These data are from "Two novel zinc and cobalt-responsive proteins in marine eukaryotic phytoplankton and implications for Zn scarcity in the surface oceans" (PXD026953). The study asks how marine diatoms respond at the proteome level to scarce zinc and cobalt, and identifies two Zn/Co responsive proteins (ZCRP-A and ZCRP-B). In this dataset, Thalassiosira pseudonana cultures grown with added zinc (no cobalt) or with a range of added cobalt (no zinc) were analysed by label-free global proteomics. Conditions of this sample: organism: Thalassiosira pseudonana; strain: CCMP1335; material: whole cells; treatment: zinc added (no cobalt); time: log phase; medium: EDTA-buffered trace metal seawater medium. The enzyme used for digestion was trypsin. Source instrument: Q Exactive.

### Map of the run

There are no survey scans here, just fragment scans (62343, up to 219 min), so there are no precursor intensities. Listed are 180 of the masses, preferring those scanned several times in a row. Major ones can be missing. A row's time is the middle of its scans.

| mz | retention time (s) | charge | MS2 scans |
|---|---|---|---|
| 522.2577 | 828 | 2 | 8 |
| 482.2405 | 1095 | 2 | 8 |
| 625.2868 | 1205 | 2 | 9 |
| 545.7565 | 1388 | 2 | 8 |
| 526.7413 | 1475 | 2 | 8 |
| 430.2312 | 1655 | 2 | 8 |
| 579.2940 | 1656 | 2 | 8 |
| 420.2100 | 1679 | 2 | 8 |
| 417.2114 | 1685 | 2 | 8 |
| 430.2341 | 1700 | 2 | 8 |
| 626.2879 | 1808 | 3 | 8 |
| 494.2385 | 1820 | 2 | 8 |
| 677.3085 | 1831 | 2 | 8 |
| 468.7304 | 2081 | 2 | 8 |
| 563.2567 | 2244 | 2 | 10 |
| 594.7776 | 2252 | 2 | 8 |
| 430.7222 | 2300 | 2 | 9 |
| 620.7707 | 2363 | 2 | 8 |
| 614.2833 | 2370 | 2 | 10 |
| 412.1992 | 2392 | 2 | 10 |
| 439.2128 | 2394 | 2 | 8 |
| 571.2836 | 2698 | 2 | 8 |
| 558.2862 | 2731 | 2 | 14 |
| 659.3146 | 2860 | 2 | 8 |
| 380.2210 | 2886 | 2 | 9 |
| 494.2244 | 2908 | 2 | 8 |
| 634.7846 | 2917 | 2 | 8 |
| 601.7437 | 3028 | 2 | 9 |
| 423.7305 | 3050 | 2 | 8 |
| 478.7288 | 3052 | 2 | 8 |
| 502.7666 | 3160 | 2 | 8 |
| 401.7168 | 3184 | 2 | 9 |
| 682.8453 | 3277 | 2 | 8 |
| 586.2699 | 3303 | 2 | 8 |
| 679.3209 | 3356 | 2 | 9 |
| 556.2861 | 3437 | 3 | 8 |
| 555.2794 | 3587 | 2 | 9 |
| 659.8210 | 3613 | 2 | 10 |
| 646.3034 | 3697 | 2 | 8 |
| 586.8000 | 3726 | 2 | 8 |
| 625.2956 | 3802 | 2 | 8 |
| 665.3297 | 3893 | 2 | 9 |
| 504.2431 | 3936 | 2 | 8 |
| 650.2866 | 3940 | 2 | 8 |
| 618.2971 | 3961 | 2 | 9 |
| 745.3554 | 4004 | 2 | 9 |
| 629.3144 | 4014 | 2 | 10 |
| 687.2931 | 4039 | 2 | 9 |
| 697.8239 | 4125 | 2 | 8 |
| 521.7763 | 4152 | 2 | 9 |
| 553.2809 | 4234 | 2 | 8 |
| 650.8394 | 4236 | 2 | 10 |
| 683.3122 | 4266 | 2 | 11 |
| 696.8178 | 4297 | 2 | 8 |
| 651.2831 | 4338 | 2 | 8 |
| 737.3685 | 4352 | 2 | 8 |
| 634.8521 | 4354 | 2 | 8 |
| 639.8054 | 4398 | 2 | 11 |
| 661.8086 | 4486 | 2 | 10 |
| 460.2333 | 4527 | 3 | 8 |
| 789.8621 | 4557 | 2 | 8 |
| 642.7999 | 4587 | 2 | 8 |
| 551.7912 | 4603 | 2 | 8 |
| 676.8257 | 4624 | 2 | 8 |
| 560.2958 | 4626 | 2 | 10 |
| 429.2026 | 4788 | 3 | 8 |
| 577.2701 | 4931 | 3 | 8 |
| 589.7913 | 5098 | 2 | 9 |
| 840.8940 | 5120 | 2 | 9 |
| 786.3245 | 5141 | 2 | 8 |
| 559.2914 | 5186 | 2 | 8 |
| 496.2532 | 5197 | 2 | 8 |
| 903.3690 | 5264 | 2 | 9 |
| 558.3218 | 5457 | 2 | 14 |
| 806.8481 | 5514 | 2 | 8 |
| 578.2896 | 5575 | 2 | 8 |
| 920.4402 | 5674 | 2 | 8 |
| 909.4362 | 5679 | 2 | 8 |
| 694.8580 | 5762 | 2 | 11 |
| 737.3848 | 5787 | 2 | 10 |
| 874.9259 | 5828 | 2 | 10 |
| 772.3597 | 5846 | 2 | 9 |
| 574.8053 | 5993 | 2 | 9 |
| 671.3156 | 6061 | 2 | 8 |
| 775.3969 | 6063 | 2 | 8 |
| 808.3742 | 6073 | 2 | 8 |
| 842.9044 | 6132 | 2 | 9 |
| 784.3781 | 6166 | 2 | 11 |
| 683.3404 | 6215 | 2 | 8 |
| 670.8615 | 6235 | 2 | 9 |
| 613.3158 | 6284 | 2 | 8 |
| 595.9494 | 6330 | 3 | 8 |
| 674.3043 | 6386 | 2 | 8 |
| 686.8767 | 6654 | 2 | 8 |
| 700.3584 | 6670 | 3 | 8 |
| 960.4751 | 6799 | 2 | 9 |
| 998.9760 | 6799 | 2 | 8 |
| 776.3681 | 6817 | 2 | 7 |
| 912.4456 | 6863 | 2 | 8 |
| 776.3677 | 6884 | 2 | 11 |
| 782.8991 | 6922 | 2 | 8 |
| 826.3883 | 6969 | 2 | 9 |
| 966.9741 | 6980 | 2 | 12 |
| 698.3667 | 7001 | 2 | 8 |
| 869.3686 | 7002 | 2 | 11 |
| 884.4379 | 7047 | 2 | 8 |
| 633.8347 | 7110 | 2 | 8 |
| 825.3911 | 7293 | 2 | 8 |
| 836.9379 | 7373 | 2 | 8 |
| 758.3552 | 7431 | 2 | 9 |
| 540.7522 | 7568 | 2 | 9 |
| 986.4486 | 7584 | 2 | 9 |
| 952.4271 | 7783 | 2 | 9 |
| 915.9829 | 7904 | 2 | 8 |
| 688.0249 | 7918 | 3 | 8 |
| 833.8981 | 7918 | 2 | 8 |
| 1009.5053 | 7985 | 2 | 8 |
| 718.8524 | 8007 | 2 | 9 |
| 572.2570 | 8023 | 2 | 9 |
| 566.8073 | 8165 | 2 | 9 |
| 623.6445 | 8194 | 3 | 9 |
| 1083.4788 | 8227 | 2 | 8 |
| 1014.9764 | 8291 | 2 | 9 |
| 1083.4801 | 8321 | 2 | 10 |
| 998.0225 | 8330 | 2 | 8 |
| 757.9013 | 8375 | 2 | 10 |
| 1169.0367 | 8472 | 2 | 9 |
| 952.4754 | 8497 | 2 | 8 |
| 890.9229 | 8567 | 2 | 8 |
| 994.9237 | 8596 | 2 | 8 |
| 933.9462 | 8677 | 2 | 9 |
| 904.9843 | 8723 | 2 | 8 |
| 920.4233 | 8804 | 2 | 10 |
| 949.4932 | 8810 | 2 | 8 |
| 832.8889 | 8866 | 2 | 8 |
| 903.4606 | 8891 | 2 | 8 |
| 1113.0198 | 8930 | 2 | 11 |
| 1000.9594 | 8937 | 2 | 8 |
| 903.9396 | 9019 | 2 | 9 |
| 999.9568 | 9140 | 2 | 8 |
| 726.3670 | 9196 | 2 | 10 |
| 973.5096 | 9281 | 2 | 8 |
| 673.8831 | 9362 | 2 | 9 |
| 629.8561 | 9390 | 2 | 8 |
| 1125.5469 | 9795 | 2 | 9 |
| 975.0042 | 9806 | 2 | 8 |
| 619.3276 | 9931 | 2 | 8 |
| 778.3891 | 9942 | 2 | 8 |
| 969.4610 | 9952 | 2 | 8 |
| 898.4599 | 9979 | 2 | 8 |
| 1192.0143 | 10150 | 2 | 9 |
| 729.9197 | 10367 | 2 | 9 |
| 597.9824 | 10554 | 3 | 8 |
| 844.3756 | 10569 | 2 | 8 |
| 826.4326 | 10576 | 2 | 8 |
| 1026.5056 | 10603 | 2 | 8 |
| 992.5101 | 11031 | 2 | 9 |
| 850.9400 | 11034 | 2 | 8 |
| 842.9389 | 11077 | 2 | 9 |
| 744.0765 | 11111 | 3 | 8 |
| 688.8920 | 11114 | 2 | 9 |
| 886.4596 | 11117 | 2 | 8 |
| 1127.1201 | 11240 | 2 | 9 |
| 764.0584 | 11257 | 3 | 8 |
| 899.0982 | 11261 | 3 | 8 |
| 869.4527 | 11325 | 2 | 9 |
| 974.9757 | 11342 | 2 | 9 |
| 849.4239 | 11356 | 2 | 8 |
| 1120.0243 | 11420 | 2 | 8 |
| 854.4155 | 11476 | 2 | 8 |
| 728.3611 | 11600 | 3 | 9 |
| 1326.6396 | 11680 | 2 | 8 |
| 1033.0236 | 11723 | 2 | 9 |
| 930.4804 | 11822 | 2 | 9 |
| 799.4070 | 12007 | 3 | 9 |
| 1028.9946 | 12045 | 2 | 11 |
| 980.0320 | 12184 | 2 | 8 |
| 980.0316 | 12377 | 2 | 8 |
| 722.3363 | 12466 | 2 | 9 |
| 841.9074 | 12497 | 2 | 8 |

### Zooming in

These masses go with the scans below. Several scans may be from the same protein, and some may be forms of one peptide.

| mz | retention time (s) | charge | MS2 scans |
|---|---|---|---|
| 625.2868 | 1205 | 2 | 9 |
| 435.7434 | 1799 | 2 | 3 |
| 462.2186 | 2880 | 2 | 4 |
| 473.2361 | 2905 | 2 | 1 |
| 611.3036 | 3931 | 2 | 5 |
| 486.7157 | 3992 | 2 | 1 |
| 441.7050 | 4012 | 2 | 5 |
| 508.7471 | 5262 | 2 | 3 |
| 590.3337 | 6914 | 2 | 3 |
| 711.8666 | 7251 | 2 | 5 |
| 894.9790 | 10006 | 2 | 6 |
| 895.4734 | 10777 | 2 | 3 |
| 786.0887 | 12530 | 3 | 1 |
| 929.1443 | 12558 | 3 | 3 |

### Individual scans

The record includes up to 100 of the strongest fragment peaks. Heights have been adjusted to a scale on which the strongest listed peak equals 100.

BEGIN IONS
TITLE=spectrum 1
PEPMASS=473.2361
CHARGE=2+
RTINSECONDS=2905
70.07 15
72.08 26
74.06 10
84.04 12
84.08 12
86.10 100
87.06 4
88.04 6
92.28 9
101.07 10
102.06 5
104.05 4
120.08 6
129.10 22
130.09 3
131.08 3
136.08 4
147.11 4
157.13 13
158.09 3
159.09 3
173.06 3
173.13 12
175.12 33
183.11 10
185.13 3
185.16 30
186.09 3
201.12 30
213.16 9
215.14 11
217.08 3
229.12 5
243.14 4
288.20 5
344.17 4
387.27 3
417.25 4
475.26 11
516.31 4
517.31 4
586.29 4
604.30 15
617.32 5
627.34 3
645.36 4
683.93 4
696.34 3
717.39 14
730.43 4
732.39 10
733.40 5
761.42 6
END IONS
Ions assigned: Imm-V at 72.08; Imm-E-H2O at 84.04; Imm-L/I at 86.10; a(1) at 88.04; Imm-Q at 101.07; Imm-E at 102.06; y(1)-NH3 at 158.09; b(2) at 173.06; y(1) at 175.12; y(2) at 288.20; y(3) at 417.25; y(4) at 516.31; y(5)-H2O at 627.34; y(5) at 645.36
Rank 1: DGQEVELR (probable)
Protein: Chorismate synthase (THAPSDRAFT_20607, B8BT00, Thalassiosira pseudonana)

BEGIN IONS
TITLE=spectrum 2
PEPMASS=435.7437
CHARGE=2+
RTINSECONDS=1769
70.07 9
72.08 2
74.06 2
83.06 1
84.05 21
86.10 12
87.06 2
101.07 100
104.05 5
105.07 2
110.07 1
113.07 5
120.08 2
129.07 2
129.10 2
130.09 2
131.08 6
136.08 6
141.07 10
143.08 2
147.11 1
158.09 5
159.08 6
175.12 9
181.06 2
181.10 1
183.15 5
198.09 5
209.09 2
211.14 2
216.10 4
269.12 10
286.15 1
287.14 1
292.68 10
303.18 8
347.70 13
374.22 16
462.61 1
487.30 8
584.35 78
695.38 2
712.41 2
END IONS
Ions assigned: Imm-P at 70.07; Imm-Q-NH3 at 84.05; Imm-L/I at 86.10; Imm-Q at 101.07; internal AG at 129.07; a(2) at 131.08; b(2)-H2O at 141.07; y(1)-NH3 at 158.09; b(2) at 159.08; y(1) at 175.12; internal PL-CO at 183.15; internal SQ-H2O at 198.09; internal PL at 211.14; internal SQ at 216.10; b(3)-H2O at 269.12; y(3)-NH3 at 286.15; b(3) at 287.14; y(6)^2 at 292.68; y(3) at 303.18; y(4) at 374.22; y(5) at 487.30; y(6) at 584.35; y(7)-NH3 at 695.38; y(7) at 712.41
Rank 1: ASQPLAGAR (secure)
Protein: Adenosylhomocysteinase (AHC3, B8C553, Thalassiosira pseudonana)

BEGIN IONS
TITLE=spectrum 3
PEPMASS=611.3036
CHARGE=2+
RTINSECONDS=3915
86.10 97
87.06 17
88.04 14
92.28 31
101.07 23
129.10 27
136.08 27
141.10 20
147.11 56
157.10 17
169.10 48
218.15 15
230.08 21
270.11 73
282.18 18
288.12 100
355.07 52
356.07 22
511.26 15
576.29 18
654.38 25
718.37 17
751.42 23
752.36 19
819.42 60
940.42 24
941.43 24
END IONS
Ions assigned: Imm-L/I at 86.10; Imm-D at 88.04; y(1)-H2O at 129.10; Imm-Y at 136.08; a(2) at 141.10; y(1) at 147.11; b(2) at 169.10; y(2) at 218.15; b(3) at 282.18; y(8) at 940.42; y(8) M+1 at 941.43
Rank 1: APIVDSEYEAK (favoured)
Protein: CP12 domain-containing protein (THAPSDRAFT_20804, B8BQS1, Thalassiosira pseudonana), if the peptide is right

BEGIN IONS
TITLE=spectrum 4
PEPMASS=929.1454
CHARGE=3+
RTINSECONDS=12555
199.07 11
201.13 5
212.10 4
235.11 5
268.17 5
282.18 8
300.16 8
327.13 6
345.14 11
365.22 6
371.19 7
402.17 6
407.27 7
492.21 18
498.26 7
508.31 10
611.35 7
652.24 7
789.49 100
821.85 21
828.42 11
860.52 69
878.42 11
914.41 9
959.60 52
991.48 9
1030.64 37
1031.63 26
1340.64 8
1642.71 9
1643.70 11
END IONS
Ions assigned: b(2)-H2O at 199.07; internal VAP at 268.17; internal PAL at 282.18; internal IAD at 300.16; b(3)-H2O at 327.13; b(3) at 345.14; internal ADLA at 371.19; y(3) at 407.27; b(4) at 492.21; internal PTIAD at 498.26; y(4) at 508.31; internal PTIADL at 611.35; b(5) at 652.24; y(7) at 789.49; b(14)^2 at 821.85; y(8) at 860.52; y(9) at 959.60; y(10) at 1030.64; b(14) at 1642.71
Rank 1: DTQFC(+57.02)YSDKPTIADLAVAPALTFIK (probable)
Protein: Peptidase M11 gametolysin domain-containing protein (THAPSDRAFT_25295, B8CEA9, Thalassiosira pseudonana)

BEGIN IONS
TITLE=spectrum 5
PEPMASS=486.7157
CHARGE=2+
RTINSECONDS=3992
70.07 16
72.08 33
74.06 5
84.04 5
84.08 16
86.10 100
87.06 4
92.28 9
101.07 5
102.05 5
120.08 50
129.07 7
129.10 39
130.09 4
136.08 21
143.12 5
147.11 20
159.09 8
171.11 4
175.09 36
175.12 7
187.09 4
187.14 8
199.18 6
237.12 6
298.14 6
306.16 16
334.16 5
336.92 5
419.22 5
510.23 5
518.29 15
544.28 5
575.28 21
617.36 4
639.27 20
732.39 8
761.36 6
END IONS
Ions assigned: none
Rank 1: none found

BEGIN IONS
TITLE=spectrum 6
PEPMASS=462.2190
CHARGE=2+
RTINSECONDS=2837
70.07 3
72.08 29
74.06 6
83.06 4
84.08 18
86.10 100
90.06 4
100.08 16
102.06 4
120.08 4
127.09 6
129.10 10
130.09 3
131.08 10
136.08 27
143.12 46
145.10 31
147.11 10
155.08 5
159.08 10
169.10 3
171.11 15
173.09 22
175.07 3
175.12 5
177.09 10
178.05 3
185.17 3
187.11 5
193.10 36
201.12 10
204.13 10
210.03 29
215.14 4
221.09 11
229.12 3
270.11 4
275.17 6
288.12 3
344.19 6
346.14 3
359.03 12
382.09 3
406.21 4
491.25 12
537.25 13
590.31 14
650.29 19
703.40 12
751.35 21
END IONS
Ions assigned: Imm-V at 72.08; Imm-T at 74.06; Imm-K-NH3 at 84.08; y(1)-H2O at 129.10; y(1)-NH3 at 130.09; a(2) at 145.10; y(1) at 147.11; b(2)-H2O at 155.08; b(2) at 173.09; y(2)-NH3 at 187.11; y(2) at 204.13; b(3)-H2O at 270.11; y(3) at 275.17; b(3) at 288.12; internal DVM at 346.14; y(4) at 406.21; y(5) at 537.25; y(7) at 751.35
Rank 1: ATDVMMAGK (secure)
Protein: Adenosylhomocysteinase (AHC3, B8C553, Thalassiosira pseudonana)

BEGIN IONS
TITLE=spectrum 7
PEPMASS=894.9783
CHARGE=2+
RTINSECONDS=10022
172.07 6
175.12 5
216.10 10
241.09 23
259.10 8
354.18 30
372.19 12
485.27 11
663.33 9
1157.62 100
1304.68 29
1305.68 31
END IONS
Ions assigned: b(2) at 172.07; b(3)-H2O at 241.09; b(3) at 259.10; b(4)-H2O at 354.18; b(4) at 372.19; b(5) at 485.27; y(6) at 663.33; y(11) at 1157.62; y(12) at 1304.68; y(12) M+1 at 1305.68
Rank 1: NGSLLFPAINVNDSVTK (probable)
Protein: Adenosylhomocysteinase (AHC3, B8C553, Thalassiosira pseudonana)

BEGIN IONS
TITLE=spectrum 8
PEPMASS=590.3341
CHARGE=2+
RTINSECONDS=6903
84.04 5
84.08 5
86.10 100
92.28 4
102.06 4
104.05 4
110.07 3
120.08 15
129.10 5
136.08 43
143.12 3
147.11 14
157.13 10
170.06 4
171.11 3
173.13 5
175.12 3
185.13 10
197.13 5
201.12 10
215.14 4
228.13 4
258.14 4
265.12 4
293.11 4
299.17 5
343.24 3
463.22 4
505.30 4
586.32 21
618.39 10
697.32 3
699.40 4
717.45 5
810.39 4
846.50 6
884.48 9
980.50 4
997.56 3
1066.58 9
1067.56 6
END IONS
Ions assigned: Imm-E-H2O at 84.04; Imm-K-NH3 at 84.08; Imm-L/I at 86.10; Imm-E at 102.06; y(1)-H2O at 129.10; Imm-Y at 136.08; a(2) at 143.12; y(1) at 147.11; b(2) at 171.11; internal LS-CO at 173.13; internal LS at 201.12; internal YE-CO at 265.12; internal YE at 293.11; b(4) at 463.22; y(5) at 505.30; y(6) at 618.39; y(7) at 717.45; y(8) at 846.50; y(10) at 1066.58
Rank 1: LGYEVLSTAVK (secure)
Protein: PABS domain-containing protein (THAPSDRAFT_264237, B8CCU2, Thalassiosira pseudonana)

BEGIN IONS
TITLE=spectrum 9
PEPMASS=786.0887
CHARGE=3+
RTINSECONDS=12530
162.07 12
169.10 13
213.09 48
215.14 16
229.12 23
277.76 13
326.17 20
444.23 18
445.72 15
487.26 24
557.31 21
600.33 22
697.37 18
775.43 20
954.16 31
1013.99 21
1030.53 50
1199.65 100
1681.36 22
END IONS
Ions assigned: internal IPD at 326.17; b(4) at 444.23; b(5) at 557.31; y(11)^2 at 600.33; y(7) at 775.43; y(11) at 1199.65
Rank 1: VC(+57.02)AILGQGGTSIPDIVETVEAVK (uncertain)
Protein: Nodulation protein E (THAPSDRAFT_12152, B8CGL7, Thalassiosira pseudonana), if the peptide is right

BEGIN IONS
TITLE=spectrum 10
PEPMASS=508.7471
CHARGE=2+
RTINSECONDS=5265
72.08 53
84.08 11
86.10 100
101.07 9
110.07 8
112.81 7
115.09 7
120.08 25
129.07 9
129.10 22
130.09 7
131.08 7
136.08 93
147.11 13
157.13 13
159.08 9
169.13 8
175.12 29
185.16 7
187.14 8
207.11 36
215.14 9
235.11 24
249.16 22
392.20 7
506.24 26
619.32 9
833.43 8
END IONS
Ions assigned: Imm-L/I at 86.10; Imm-Y at 136.08; y(1) at 175.12; a(2) at 207.11; b(2) at 235.11; y(4) at 506.24; y(5) at 619.32
Rank 1: YAYIAMER (probable)
Protein: Nodulation protein E (THAPSDRAFT_12152, B8CGL7, Thalassiosira pseudonana)

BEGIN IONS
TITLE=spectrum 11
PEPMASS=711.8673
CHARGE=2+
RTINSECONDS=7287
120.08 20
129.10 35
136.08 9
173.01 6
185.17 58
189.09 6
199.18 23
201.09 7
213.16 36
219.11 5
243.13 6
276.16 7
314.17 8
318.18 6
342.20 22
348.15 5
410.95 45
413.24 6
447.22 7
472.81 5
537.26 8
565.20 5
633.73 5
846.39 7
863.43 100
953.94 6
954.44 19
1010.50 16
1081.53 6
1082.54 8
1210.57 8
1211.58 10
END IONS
Ions assigned: Imm-F at 120.08; y(1)-H2O at 129.10; a(2) at 185.17; internal EA at 201.09; b(2) at 213.16; internal AF at 219.11; internal LE at 243.13; internal LEA at 314.17; b(3) at 342.20; internal EAF at 348.15; b(4) at 413.24; y(4) at 537.26; y(8)-NH3 at 846.39; y(8) at 863.43; y(9) at 1010.50; y(10) at 1081.53; y(11) at 1210.57; y(11) M+1 at 1211.58
Rank 1: VLEAFPGTAENFK (probable)
Protein: Peptidase M11 gametolysin domain-containing protein (THAPSDRAFT_25295, B8CEA9, Thalassiosira pseudonana)

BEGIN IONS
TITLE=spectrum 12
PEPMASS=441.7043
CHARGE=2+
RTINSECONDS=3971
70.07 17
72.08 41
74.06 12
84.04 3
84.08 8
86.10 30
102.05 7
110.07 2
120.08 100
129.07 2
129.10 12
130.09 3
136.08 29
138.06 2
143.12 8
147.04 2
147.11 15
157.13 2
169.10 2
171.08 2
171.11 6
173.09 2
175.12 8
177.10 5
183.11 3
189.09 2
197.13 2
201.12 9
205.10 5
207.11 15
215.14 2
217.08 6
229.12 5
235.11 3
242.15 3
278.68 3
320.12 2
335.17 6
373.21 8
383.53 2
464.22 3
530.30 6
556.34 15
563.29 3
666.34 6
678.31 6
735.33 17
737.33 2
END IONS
Ions assigned: Imm-V at 72.08; Imm-E-H2O at 84.04; Imm-K-NH3 at 84.08; Imm-E at 102.05; Imm-F at 120.08; y(1)-H2O at 129.10; y(1)-NH3 at 130.09; y(1) at 147.11; a(2) at 177.10; internal VE-CO at 201.12; b(2) at 205.10; internal VE at 229.12; b(3) at 320.12; y(3) at 335.17; y(4) at 464.22; y(5) at 563.29; y(6) at 678.31; y(7) at 735.33
Rank 1: FGDVEGMK (secure)
Protein: Superoxide dismutase (THAPSDRAFT_40713, B8C2J5, Thalassiosira pseudonana)

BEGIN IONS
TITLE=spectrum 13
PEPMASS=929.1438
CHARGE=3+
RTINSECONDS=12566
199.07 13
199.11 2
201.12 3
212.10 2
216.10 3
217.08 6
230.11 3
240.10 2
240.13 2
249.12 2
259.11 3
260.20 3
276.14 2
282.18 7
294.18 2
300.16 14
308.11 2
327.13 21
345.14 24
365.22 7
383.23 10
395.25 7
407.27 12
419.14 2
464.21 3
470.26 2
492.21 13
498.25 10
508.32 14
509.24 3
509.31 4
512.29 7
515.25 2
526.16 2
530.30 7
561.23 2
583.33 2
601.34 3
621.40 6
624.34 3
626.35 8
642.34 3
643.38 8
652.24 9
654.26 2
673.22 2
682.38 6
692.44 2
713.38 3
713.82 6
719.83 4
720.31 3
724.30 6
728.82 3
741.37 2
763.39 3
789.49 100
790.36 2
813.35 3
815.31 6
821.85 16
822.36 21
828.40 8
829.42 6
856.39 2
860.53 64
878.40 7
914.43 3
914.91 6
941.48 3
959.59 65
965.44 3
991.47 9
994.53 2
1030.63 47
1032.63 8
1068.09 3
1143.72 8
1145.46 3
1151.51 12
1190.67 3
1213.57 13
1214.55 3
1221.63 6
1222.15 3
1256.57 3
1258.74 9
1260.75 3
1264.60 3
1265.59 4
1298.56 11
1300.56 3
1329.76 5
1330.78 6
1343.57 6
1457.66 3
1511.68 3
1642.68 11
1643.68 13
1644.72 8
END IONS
Same precursor as scan 4 and at about the same time. The peaks in common include scan 4's b(14), b(14)^2, y(3), y(4), y(7), y(8), y(9) and y(10).
Ions assigned: b(2)-H2O at 199.07; internal PT at 199.11; internal TQ-H2O at 212.10; b(2) at 217.08; internal TQ at 230.11; internal APA at 240.13; internal TF at 249.12; y(2) at 260.20; internal QF at 276.14; internal PAL at 282.18; internal IAD at 300.16; internal FC(+57.02) at 308.11; b(3)-H2O at 327.13; b(3) at 345.14; internal PTIA at 383.23; y(7)^2 at 395.25; y(3) at 407.27; a(4) at 464.21; b(4) at 492.21; internal PTIAD at 498.25; y(4) at 508.32; internal C(+57.02)YSD at 526.16; internal PALTF at 530.30; y(5) at 621.40; b(5) at 652.24; y(6) at 692.44; b(12)-H2O^2 at 719.83; b(12)-NH3^2 at 720.31; b(12)^2 at 728.82; y(7) at 789.49; b(14)-NH3^2 at 813.35; b(6) at 815.31; b(14)^2 at 821.85; b(14)^2 M+1 at 822.36; y(8) at 860.53; b(15)^2 at 878.40; y(9) at 959.59; y(10) at 1030.63; y(11) at 1143.72; b(9) at 1145.46; y(12) at 1258.74; b(11) at 1343.57; b(14) at 1642.68; b(14) M+1 at 1643.68
Rank 1: DTQFC(+57.02)YSDKPTIADLAVAPALTFIK (secure)
Protein: Peptidase M11 gametolysin domain-containing protein (THAPSDRAFT_25295, B8CEA9, Thalassiosira pseudonana)

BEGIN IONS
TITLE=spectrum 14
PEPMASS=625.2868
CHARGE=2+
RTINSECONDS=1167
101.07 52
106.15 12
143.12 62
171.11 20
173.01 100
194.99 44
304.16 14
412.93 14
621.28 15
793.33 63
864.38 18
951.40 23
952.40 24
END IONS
Ions assigned: Imm-Q at 101.07; a(2) at 143.12; b(2) at 171.11; y(2) at 304.16; y(5) at 621.28; y(7) at 793.33; y(8) at 864.38; y(9) at 951.40; y(9) M+1 at 952.40
Rank 1: AVQSAGDSTEER (secure)
Protein: Tryptophan synthase (trpAB, B8CEN4, Thalassiosira pseudonana)

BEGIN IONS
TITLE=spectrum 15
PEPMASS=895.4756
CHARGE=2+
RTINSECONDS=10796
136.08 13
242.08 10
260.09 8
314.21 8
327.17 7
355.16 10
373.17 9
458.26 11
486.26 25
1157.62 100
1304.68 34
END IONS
Compared with scan 7, this peptide measures about 0.99 Da heavier. The peaks in common include that scan's y(11) and y(12). Moved by the same mass: that scan's b(5) to 486.26.
Ions assigned: b(3)-H2O at 242.08; b(3) at 260.09; internal SLL at 314.21; b(4)-H2O at 355.16; b(4) at 373.17; a(5) at 458.26; b(5) at 486.26; y(11) at 1157.62; y(12) at 1304.68
Rank 1: N(+0.98)GSLLFPAINVNDSVTK (probable)
Protein: Adenosylhomocysteinase (AHC3, B8C553, Thalassiosira pseudonana)

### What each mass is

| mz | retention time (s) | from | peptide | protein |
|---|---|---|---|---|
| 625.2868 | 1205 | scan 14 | AVQSAGDSTEER | trpAB |
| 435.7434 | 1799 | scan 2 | ASQPLAGAR | AHC3 |
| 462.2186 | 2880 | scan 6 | ATDVMMAGK | AHC3 |
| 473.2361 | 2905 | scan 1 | DGQEVELR | Chorismate synthase (B8BT00) |
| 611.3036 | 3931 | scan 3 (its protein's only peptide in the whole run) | APIVDSEYEAK (uncertain) | CP12 domain-containing protein (B8BQS1), if the peptide is right (rests on one peptide) |
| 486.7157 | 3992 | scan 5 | unknown | - |
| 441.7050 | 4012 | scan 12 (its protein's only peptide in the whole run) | FGDVEGMK | Superoxide dismutase (B8C2J5) (rests on one peptide) |
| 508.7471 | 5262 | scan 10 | YAYIAMER | Nodulation protein E (B8CGL7) |
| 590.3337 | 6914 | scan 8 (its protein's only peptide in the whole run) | LGYEVLSTAVK | PABS domain-containing protein (B8CCU2) (rests on one peptide) |
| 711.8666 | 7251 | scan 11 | VLEAFPGTAENFK | Peptidase M11 gametolysin domain-containing protein (B8CEA9) |
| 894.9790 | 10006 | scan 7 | NGSLLFPAINVNDSVTK | AHC3 |
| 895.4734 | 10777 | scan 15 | N(+0.98)GSLLFPAINVNDSVTK | AHC3 |
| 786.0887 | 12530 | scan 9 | VC(+57.02)AILGQGGTSIPDIVETVEAVK (uncertain) | Nodulation protein E (B8CGL7), if the peptide is right |
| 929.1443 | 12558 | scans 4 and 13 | DTQFC(+57.02)YSDKPTIADLAVAPALTFIK | Peptidase M11 gametolysin domain-containing protein (B8CEA9) |

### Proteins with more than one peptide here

- Scans 2, 6, 7 and 15: 3 peptides of Adenosylhomocysteinase (AHC3, B8C553, Thalassiosira pseudonana). These scans cover residues 40-48, 217-233 and 253-261 of its 481 residues.
- Scans 4, 11 and 13: 2 peptides of Peptidase M11 gametolysin domain-containing protein (THAPSDRAFT_25295, B8CEA9, Thalassiosira pseudonana). These scans cover residues 894-918 and 938-950 of its 968 residues.